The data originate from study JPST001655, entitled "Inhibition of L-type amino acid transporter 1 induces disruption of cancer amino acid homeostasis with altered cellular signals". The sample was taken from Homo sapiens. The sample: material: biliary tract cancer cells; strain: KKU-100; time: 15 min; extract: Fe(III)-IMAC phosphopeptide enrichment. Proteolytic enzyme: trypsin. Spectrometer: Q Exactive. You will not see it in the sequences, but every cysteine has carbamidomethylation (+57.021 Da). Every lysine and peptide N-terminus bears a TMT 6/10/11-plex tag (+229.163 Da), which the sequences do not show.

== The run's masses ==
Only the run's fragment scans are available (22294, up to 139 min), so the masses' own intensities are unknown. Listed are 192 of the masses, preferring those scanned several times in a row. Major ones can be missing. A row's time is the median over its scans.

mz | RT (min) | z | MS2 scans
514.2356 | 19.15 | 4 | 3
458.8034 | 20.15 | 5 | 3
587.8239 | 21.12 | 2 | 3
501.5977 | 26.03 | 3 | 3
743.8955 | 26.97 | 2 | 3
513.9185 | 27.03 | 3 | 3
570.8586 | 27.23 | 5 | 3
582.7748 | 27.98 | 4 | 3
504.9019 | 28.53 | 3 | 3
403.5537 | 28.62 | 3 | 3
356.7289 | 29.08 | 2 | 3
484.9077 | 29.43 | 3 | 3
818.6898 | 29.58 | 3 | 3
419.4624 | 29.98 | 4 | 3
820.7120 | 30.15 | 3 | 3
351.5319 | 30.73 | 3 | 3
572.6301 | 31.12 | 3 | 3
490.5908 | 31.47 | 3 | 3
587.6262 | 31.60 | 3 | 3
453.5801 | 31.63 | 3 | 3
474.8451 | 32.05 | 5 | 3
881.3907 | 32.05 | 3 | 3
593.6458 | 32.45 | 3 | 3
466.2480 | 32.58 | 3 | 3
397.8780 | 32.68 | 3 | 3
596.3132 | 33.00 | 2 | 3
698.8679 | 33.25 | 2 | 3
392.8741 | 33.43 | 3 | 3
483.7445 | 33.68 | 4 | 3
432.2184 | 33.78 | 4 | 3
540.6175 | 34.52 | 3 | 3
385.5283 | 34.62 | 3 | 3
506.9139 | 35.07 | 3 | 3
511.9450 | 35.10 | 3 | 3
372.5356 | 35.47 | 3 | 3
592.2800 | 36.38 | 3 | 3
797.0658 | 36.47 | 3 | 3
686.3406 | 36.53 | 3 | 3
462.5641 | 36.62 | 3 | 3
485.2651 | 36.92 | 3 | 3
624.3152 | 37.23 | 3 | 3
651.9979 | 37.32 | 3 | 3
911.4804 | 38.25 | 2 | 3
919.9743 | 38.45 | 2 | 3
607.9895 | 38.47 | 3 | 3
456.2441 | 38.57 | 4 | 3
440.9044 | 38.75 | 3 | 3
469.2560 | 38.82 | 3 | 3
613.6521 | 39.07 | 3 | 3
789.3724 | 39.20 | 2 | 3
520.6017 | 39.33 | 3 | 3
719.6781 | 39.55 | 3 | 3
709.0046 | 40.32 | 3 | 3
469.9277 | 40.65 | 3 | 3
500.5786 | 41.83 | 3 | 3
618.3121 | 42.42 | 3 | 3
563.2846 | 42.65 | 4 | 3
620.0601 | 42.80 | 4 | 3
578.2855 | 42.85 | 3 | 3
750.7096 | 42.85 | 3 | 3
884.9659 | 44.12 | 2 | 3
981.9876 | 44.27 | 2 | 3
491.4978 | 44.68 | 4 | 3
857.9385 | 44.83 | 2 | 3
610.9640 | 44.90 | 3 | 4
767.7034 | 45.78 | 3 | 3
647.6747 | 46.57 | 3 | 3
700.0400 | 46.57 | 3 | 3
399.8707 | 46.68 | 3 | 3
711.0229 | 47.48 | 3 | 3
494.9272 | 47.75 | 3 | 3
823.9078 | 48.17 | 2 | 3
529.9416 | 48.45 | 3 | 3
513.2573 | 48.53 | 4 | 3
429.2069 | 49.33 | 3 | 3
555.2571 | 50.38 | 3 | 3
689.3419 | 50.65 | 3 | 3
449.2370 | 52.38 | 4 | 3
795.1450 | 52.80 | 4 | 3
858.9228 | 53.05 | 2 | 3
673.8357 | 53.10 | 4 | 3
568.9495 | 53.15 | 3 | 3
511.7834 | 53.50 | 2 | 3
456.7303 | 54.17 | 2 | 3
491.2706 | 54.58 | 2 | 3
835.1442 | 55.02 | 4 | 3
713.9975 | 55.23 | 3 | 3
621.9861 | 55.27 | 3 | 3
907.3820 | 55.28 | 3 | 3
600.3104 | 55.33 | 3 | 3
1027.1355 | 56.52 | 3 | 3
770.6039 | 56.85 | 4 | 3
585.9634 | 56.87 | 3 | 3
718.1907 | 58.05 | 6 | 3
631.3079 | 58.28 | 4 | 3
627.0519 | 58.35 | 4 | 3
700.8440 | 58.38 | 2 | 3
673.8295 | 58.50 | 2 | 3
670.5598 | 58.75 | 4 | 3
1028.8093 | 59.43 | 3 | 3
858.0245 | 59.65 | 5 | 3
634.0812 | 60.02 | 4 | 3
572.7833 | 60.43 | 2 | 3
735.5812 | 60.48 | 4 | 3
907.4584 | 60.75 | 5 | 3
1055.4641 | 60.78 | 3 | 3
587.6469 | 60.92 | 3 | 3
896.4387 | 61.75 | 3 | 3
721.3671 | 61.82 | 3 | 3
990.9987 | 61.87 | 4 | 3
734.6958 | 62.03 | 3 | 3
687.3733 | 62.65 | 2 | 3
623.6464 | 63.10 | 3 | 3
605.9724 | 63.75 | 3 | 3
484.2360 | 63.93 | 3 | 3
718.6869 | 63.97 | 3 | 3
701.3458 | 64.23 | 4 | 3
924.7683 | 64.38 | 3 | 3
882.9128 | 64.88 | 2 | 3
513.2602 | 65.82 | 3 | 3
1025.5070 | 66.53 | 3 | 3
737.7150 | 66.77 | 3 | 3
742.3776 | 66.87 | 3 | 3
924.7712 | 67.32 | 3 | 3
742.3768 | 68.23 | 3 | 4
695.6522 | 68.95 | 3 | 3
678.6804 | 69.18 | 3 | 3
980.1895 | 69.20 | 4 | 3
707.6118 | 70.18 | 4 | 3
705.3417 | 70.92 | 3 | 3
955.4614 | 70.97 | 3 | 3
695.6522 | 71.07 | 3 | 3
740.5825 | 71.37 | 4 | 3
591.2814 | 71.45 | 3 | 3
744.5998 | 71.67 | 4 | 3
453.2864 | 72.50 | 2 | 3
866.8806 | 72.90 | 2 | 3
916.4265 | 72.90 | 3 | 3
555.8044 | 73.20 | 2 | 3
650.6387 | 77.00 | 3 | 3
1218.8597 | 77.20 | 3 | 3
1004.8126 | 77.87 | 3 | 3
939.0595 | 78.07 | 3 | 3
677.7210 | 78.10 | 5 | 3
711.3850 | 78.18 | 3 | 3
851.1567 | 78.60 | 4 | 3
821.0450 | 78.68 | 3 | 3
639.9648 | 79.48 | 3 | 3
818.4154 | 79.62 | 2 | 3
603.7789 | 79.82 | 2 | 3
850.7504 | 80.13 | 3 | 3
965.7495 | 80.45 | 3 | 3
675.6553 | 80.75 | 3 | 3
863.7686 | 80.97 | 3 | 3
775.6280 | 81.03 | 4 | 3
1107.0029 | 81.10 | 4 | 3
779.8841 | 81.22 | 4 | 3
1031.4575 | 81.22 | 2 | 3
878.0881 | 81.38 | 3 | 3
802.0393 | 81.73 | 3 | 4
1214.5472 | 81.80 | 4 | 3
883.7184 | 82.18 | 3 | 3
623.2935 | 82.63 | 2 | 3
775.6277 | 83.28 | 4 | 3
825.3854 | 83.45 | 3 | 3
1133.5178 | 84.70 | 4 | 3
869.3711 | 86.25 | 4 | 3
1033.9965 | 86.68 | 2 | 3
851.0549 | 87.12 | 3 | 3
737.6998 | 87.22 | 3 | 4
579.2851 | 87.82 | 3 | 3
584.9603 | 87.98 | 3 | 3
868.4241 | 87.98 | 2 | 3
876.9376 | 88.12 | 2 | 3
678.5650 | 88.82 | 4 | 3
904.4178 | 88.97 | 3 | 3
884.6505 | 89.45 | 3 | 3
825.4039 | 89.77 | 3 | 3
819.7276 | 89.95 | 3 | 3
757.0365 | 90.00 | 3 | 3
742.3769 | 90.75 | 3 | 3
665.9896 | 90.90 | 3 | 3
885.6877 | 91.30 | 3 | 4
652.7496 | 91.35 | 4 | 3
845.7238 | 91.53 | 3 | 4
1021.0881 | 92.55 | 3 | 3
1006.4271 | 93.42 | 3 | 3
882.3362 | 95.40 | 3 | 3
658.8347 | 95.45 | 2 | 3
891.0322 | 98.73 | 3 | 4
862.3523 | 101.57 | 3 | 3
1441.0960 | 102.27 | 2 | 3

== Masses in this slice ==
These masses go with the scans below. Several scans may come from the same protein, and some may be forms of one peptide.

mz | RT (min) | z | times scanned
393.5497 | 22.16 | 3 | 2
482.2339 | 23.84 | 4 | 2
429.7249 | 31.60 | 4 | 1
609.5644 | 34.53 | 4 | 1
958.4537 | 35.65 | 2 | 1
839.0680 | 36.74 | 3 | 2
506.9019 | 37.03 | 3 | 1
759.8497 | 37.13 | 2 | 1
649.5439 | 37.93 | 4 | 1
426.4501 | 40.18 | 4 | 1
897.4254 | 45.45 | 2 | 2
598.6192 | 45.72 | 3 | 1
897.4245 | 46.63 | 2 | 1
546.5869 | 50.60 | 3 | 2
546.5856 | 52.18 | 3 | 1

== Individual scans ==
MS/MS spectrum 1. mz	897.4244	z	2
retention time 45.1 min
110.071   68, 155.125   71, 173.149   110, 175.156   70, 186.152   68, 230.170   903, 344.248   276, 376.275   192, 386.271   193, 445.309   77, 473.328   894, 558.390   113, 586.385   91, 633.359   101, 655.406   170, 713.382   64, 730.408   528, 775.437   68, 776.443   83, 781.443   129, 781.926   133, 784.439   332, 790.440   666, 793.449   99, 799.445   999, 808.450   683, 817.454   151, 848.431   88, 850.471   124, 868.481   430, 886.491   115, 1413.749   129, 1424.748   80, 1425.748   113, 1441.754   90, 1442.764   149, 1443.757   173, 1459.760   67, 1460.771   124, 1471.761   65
Proposed peptides: {"RSLS[Phospho]GS[Phospho]SPCPK": 0.65, "RSLS[Phospho]GSS[Phospho]PCPK": 0.15, "RSLSGS[Phospho]S[Phospho]PCPK": 0.10}
The site of the modification is ambiguous.
Protein: Serine/arginine repetitive matrix protein 2 (SRRM2, Q9UQ35)
Interpreted peaks, taking the likeliest candidate: 376.275 y1, 473.328 y2, 633.359 y3, 730.408 y4, 817.454 y5, 386.271 b1, 586.385 b3, 713.382 y4-NH3, 655.406 b4-H3PO4, 445.309 a2, 558.390 a3, 848.431 precursor-H3PO4^2, 230.170 tag ion

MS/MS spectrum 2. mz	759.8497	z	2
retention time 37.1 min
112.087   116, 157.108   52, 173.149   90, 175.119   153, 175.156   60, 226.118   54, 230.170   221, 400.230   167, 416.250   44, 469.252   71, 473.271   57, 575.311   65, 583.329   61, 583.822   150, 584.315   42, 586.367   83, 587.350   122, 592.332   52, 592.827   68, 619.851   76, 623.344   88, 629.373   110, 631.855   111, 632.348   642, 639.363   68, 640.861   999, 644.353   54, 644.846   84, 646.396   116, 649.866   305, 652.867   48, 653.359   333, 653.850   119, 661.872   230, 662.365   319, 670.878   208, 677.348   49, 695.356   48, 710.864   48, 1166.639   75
Proposed peptides: {"WGRS[Phospho]RS[Phospho]PQR": 0.90}
Protein: Serine/arginine repetitive matrix protein 2 (SRRM2, Q9UQ35)
Interpreted peaks: 175.119 y1, 400.230 y3, 416.250 b1, 473.271 b2, 629.373 b3, 157.108 y1-H2O, 469.252 y4-H3PO4, 710.864 precursor-H3PO4^2, 112.087 immonium R-NH3, 230.170 tag ion

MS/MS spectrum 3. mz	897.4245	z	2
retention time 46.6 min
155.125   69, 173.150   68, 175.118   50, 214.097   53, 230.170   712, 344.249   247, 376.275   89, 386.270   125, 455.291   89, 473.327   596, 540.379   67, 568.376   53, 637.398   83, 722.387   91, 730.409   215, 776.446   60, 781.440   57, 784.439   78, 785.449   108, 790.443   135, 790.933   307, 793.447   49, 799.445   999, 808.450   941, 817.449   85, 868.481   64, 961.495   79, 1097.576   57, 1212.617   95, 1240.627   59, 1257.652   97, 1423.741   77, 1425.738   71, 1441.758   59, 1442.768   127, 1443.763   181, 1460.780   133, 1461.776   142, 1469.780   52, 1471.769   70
Proposed peptides: {"RS[Phospho]LS[Phospho]GSSPCPK": 0.90, "RS[Phospho]LSGS[Phospho]SPCPK": 0.05}
The site of the modification is ambiguous.
Protein: Serine/arginine repetitive matrix protein 2 (SRRM2, Q9UQ35)
Interpreted peaks, taking the likeliest candidate: 376.275 y1, 473.327 y2, 730.409 y4, 817.449 y5, 961.495 y7, 386.270 b1, 455.291 b2-H3PO4, 568.376 b3-H3PO4, 230.170 tag ion

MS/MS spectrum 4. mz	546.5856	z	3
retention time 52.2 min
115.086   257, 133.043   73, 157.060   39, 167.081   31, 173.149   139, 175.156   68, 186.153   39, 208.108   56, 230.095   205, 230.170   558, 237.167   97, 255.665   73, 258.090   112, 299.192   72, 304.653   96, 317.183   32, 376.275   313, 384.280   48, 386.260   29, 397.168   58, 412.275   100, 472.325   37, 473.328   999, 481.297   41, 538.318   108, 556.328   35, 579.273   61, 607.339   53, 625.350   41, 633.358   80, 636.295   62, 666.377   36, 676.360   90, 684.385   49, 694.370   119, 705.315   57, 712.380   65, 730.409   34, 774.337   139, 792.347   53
Compared with scan 3, the neutral mass is about 156.10 Da lighter. The peaks in common include scan 3's y1, y2 and y4.
Proposed peptides: {"S[Phospho]LSGSS[Phospho]PCPK": 0.60, "S[Phospho]LS[Phospho]GSSPCPK": 0.25, "S[Phospho]LSGS[Phospho]SPCPK": 0.10}
The site of the modification is ambiguous.
Protein: Serine/arginine repetitive matrix protein 2 (SRRM2, Q9UQ35)
Interpreted peaks, taking the likeliest candidate: 376.275 y1, 473.328 y2, 237.167 y2^2, 633.358 y3, 317.183 y3^2, 730.409 y4, 397.168 b1, 412.275 b2-H3PO4, 579.273 b3-H2O, 556.328 b4-H3PO4, 636.295 b4-H2O, 230.095 int PC-CO, 258.090 int PC, 133.043 immonium C(cam), 230.170 tag ion

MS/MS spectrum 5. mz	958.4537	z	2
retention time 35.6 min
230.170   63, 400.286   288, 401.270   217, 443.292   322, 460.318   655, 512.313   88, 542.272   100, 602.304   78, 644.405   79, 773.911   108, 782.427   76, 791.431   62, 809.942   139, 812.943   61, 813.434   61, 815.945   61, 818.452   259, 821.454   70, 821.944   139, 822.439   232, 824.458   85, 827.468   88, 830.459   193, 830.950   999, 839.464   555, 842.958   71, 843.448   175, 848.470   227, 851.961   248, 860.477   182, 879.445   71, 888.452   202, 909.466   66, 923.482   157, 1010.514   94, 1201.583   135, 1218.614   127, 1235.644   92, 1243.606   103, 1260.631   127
Proposed peptides: {"GRS[Phospho]RS[Phospho]PQRPGWSR": 0.85}
Protein: Serine/arginine repetitive matrix protein 2 (SRRM2, Q9UQ35)
Interpreted peaks: 602.304 y5, 443.292 b2, 512.313 b3-H3PO4, 909.466 precursor-H3PO4^2, 230.170 tag ion

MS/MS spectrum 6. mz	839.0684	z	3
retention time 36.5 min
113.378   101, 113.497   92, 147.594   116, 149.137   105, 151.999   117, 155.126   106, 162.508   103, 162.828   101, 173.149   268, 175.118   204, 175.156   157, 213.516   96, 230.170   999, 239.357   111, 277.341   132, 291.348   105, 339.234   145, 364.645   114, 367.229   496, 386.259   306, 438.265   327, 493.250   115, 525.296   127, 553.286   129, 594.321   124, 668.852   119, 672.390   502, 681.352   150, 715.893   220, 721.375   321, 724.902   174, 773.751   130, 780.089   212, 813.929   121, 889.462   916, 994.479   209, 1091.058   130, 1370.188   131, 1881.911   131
Proposed peptides: {"HASSS[Phospho]PES[Phospho]PKPAPAPGSHR": 0.75, "HASS[Phospho]SPES[Phospho]PKPAPAPGSHR": 0.20}
The site of the modification is ambiguous.
Protein: Serine/arginine repetitive matrix protein 2 (SRRM2, Q9UQ35)
Interpreted peaks, taking the likeliest candidate: 175.118 y1, 553.286 y5, 721.375 y7, 889.462 y9, 672.390 y11^2, 367.229 b1, 438.265 b2, 525.296 b3, 594.321 b4-H2O, 681.352 b5-H3PO4, 339.234 a1, 230.170 tag ion

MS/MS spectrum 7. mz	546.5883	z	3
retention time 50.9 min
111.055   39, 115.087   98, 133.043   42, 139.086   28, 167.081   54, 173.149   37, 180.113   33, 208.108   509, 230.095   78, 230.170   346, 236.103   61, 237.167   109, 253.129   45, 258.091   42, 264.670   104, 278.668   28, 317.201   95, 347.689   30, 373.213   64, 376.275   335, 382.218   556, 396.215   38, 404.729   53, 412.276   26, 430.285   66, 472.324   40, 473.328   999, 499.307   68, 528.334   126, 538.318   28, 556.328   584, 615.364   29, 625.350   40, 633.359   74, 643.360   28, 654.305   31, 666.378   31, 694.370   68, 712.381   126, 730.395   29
Proposed peptides: {"SLS[Phospho]GSS[Phospho]PCPK": 0.90}
Protein: Serine/arginine repetitive matrix protein 2 (SRRM2, Q9UQ35)
Interpreted peaks: 376.275 y1, 473.328 y2, 237.167 y2^2, 633.359 y3, 317.201 b1, 430.285 b2, 654.305 b4, 412.276 b2-H2O, 499.307 b3-H3PO4, 556.328 b4-H3PO4, 643.360 b5-H3PO4, 230.095 int PC-CO, 258.091 int PC, 133.043 immonium C(cam), 230.170 tag ion

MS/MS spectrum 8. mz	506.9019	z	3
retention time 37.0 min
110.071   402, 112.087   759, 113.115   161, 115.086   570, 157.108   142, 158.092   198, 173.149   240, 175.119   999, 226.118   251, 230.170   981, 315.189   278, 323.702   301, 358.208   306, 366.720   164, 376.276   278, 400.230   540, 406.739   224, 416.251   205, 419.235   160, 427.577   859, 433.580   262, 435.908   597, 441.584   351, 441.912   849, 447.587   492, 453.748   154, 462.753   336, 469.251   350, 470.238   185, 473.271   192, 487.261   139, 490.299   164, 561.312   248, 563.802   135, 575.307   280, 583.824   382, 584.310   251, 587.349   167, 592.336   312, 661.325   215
The same neutral mass as scan 2, at another charge and at about the same time. Shared peaks include scan 2's b1, b2, y1 and y3.
Proposed peptides: {"WGRS[Phospho]RS[Phospho]PQR": 0.99}
Protein: Serine/arginine repetitive matrix protein 2 (SRRM2, Q9UQ35)
Interpreted peaks: 175.119 y1, 400.230 y3, 416.251 b1, 473.271 b2, 315.189 b3^2, 157.108 y1-H2O, 158.092 y1-NH3, 469.251 y4-H3PO4, 112.087 immonium R-NH3, 230.170 tag ion

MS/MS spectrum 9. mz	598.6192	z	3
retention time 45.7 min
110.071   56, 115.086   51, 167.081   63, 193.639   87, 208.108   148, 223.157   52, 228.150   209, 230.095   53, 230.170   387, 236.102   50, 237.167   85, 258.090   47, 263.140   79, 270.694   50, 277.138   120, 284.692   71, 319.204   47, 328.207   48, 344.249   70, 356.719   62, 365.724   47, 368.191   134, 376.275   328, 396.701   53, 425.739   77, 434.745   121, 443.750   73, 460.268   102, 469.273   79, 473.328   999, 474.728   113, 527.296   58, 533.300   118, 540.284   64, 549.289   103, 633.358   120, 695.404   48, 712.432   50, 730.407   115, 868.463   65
Same neutral mass as scan 3, in a different charge state. A modification may sit on another residue here, which would move the fragments between the two sites. Recurring here: scan 3's y1, y2 and y4.
Proposed peptides: {"RS[Phospho]LSGSS[Phospho]PCPK": 0.65, "RS[Phospho]LSGS[Phospho]SPCPK": 0.25, "RS[Phospho]LS[Phospho]GSSPCPK": 0.10}
The site of the modification is ambiguous.
Protein: Serine/arginine repetitive matrix protein 2 (SRRM2, Q9UQ35)
Interpreted peaks, taking the likeliest candidate: 376.275 y1, 473.328 y2, 237.167 y2^2, 633.358 y3, 730.407 y4, 193.639 b1^2, 277.138 b2^2, 228.150 b2-H3PO4^2, 284.692 b3-H3PO4^2, 328.207 b4-H3PO4^2, 368.191 b4-H2O^2, 712.432 b5-H3PO4, 356.719 b5-H3PO4^2, 396.701 b5-H2O^2, 230.095 int PC-CO, 258.090 int PC, 230.170 tag ion

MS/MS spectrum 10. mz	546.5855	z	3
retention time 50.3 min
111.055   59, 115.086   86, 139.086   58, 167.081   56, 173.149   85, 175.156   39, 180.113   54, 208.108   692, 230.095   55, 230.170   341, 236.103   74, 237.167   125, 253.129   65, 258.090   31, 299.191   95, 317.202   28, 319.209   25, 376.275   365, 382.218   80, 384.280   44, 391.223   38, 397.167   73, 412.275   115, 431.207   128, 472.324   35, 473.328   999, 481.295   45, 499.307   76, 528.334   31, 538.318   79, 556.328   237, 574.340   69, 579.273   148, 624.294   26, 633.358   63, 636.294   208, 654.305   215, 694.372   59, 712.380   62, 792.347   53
Same precursor as scan 7. A modification may sit on another residue here, which would move the fragments between the two sites. Shared peaks include scan 7's b4, y1, y2, y2^2 and y3.
Proposed peptides: {"S[Phospho]LSGSS[Phospho]PCPK": 0.90, "S[Phospho]LSGS[Phospho]SPCPK": 0.05}
The site of the modification is ambiguous.
Protein: Serine/arginine repetitive matrix protein 2 (SRRM2, Q9UQ35)
Interpreted peaks, taking the likeliest candidate: 376.275 y1, 473.328 y2, 237.167 y2^2, 633.358 y3, 397.167 b1, 654.305 b4, 412.275 b2-H3PO4, 499.307 b3-H3PO4, 579.273 b3-H2O, 556.328 b4-H3PO4, 636.294 b4-H2O, 230.095 int PC-CO, 258.090 int PC, 230.170 tag ion

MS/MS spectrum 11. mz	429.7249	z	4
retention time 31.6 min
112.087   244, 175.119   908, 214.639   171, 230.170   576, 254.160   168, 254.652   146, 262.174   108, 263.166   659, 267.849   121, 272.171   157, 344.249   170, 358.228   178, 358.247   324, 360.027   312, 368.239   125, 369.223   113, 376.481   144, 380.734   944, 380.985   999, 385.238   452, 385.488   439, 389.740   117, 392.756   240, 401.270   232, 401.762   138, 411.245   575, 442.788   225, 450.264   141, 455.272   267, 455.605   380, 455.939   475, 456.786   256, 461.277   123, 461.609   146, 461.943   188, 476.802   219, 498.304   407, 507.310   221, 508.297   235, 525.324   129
Proposed peptides: {"QKS[Phospho]QT[Phospho]PPRR": 0.99}
Protein: Serine/arginine repetitive matrix protein 2 (SRRM2, Q9UQ35)
Interpreted peaks: 175.119 y1, 214.639 y3^2, 525.324 y4, 263.166 y4^2, 358.228 b1, 358.247 b2^2, 411.245 y3-NH3, 507.310 y4-H2O, 508.297 y4-NH3, 254.652 y4-NH3^2, 392.756 b3-H3PO4^2, 456.786 b4-H3PO4^2, 112.087 immonium R-NH3, 230.170 tag ion

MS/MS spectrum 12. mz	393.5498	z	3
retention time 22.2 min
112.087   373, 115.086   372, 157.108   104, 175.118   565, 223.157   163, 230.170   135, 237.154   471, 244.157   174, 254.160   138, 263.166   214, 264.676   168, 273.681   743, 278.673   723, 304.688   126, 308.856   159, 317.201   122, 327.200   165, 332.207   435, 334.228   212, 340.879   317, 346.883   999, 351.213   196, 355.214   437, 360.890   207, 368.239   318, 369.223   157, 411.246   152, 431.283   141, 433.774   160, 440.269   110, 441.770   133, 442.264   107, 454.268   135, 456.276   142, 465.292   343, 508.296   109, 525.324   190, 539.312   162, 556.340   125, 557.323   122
Proposed peptides: {"SRT[Phospho]PPRR": 0.99}
Protein: Serine/arginine repetitive matrix protein 2 (SRRM2, Q9UQ35) (or a close relative)
Interpreted peaks: 175.118 y1, 525.324 y4, 263.166 y4^2, 317.201 b1, 237.154 b2^2, 157.108 y1-H2O, 411.246 y3-NH3, 508.296 y4-NH3, 456.276 b2-NH3, 556.340 b3-H3PO4, 278.673 b3-H3PO4^2, 327.200 b4-H3PO4^2, 360.890 precursor-H3PO4^3, 351.213 int PPR, 112.087 immonium R-NH3, 230.170 tag ion

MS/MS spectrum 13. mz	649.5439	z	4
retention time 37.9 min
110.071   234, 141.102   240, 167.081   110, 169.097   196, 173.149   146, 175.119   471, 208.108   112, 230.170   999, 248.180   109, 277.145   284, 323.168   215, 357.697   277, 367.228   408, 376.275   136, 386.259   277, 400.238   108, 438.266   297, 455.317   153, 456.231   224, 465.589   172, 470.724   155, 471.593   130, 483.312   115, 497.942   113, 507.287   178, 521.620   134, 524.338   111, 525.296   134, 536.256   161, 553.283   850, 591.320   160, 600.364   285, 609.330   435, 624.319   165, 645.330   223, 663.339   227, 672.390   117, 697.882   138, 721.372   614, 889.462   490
Proposed peptides: {"HASS[Phospho]S[Phospho]PES[Phospho]PKPAPAPGSHR": 0.75, "HAS[Phospho]SS[Phospho]PES[Phospho]PKPAPAPGSHR": 0.10}
The site of the modification is ambiguous.
Protein: Serine/arginine repetitive matrix protein 2 (SRRM2, Q9UQ35)
Interpreted peaks, taking the likeliest candidate: 175.119 y1, 456.231 y4, 553.283 y5, 277.145 y5^2, 624.319 y6, 721.372 y7, 889.462 y9, 672.390 y11^2, 367.228 b1, 438.266 b2, 525.296 b3, 536.256 y5-NH3, 507.287 b3-H2O, 141.102 int PA-CO, 169.097 int PA, 455.317 int PK, 110.071 immonium H, 230.170 tag ion

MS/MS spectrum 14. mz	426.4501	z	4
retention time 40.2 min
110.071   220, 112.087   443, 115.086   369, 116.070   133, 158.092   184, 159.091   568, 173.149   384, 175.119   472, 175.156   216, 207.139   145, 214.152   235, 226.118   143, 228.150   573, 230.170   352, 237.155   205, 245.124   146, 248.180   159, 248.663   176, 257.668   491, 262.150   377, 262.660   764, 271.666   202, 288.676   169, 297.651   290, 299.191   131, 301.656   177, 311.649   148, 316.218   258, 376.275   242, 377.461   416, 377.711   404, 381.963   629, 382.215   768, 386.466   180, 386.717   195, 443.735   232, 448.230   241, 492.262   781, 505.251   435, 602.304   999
Proposed peptides: {"S[Phospho]RS[Phospho]PQRPGWSR": 0.99}
Protein: Serine/arginine repetitive matrix protein 2 (SRRM2, Q9UQ35)
Interpreted peaks: 175.119 y1, 262.150 y2, 448.230 y3, 505.251 y4, 602.304 y5, 301.656 y5^2, 443.735 y7^2, 492.262 y8^2, 158.092 y1-NH3, 245.124 y2-NH3, 228.150 b2-H3PO4^2, 311.649 b3-H3PO4^2, 112.087 immonium R-NH3, 159.091 immonium W, 230.170 tag ion

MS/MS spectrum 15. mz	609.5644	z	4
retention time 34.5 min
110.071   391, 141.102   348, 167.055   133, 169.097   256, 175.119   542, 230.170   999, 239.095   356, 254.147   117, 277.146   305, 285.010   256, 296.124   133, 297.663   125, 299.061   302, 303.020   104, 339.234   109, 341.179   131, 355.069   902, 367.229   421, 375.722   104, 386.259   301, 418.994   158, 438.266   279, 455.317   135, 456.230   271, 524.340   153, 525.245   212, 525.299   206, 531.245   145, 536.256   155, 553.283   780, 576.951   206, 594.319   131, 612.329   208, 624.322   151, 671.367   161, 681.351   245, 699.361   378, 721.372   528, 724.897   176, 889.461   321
Proposed peptides: {"HASSSPES[Phospho]PKPAPAPGSHR": 0.65, "HASSS[Phospho]PESPKPAPAPGSHR": 0.20}
The site of the modification is ambiguous.
Protein: Serine/arginine repetitive matrix protein 2 (SRRM2, Q9UQ35)
Interpreted peaks, taking the likeliest candidate: 175.119 y1, 456.230 y4, 553.283 y5, 277.146 y5^2, 624.322 y6, 721.372 y7, 889.461 y9, 367.229 b1, 438.266 b2, 525.299 b3, 612.329 b4, 699.361 b5, 536.256 y5-NH3, 254.147 b3-H2O^2, 594.319 b4-H2O, 297.663 b4-H2O^2, 681.351 b5-H2O, 341.179 b5-H2O^2, 724.897 b10-H3PO4^2, 339.234 a1, 671.367 a5, 141.102 int PA-CO, 169.097 int PA, 455.317 int PK, 110.071 immonium H, 230.170 tag ion

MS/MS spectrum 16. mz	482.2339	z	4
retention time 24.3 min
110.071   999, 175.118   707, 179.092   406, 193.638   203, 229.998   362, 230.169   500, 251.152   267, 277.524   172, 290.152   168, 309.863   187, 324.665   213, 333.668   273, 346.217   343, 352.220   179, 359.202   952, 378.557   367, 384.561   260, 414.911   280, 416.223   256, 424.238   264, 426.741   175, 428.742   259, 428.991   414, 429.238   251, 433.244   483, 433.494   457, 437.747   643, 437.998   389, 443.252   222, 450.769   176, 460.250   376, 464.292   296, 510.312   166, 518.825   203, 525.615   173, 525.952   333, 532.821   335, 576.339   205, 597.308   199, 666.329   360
Proposed peptides: {"RDKS[Phospho]HS[Phospho]HTPSR": 0.90, "RDKS[Phospho]HSHT[Phospho]PSR": 0.10}
The site of the modification is ambiguous.
Protein: Serine/arginine repetitive matrix protein 2 (SRRM2, Q9UQ35)
Interpreted peaks, taking the likeliest candidate: 175.118 y1, 359.202 y3, 460.250 y4, 597.308 y5, 193.638 b1^2, 251.152 b2^2, 290.152 y5-H2O^2, 666.329 y6-H3PO4, 333.668 y6-H3PO4^2, 464.292 b4-H3PO4^2, 532.821 b5-H3PO4^2, 110.071 immonium H, 230.169 tag ion

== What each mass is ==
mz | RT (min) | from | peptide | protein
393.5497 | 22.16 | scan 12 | SRT[Phospho]PPRR | SRRM2 (or a close relative)
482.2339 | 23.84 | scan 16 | RDKS[Phospho]HS[Phospho]HTPSR (site uncertain) | SRRM2
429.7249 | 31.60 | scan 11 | QKS[Phospho]QT[Phospho]PPRR | SRRM2
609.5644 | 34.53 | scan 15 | HASSSPES[Phospho]PKPAPAPGSHR (site uncertain) | SRRM2
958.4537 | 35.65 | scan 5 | GRS[Phospho]RS[Phospho]PQRPGWSR | SRRM2
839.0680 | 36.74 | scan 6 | HASSS[Phospho]PES[Phospho]PKPAPAPGSHR (site uncertain) | SRRM2
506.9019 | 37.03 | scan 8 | WGRS[Phospho]RS[Phospho]PQR | SRRM2
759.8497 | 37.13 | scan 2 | WGRS[Phospho]RS[Phospho]PQR | SRRM2
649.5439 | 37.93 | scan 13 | HASS[Phospho]S[Phospho]PES[Phospho]PKPAPAPGSHR (site uncertain) | SRRM2
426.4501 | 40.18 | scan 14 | S[Phospho]RS[Phospho]PQRPGWSR | SRRM2
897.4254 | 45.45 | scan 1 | RSLS[Phospho]GS[Phospho]SPCPK (site uncertain) | SRRM2
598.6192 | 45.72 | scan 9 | RS[Phospho]LSGSS[Phospho]PCPK (site uncertain) | SRRM2
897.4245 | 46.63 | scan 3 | RS[Phospho]LS[Phospho]GSSPCPK (site uncertain) | SRRM2
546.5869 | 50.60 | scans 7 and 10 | S[Phospho]LSGSS[Phospho]PCPK (site uncertain) | SRRM2
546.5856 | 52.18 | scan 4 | S[Phospho]LSGSS[Phospho]PCPK (site uncertain) | SRRM2

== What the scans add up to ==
- Scans 1, 2, 3, 4, 5, 6, 7, 8, 9, 10, 11, 12, 13, 14, 15 and 16: 9 peptides of Serine/arginine repetitive matrix protein 2 (SRRM2, Q9UQ35). These scans cover residues 433-451, 469-479, 522-530, 532-544, 777-796 and 808-814 of its 2752 residues. 1 of the peptides could also come from a close relative.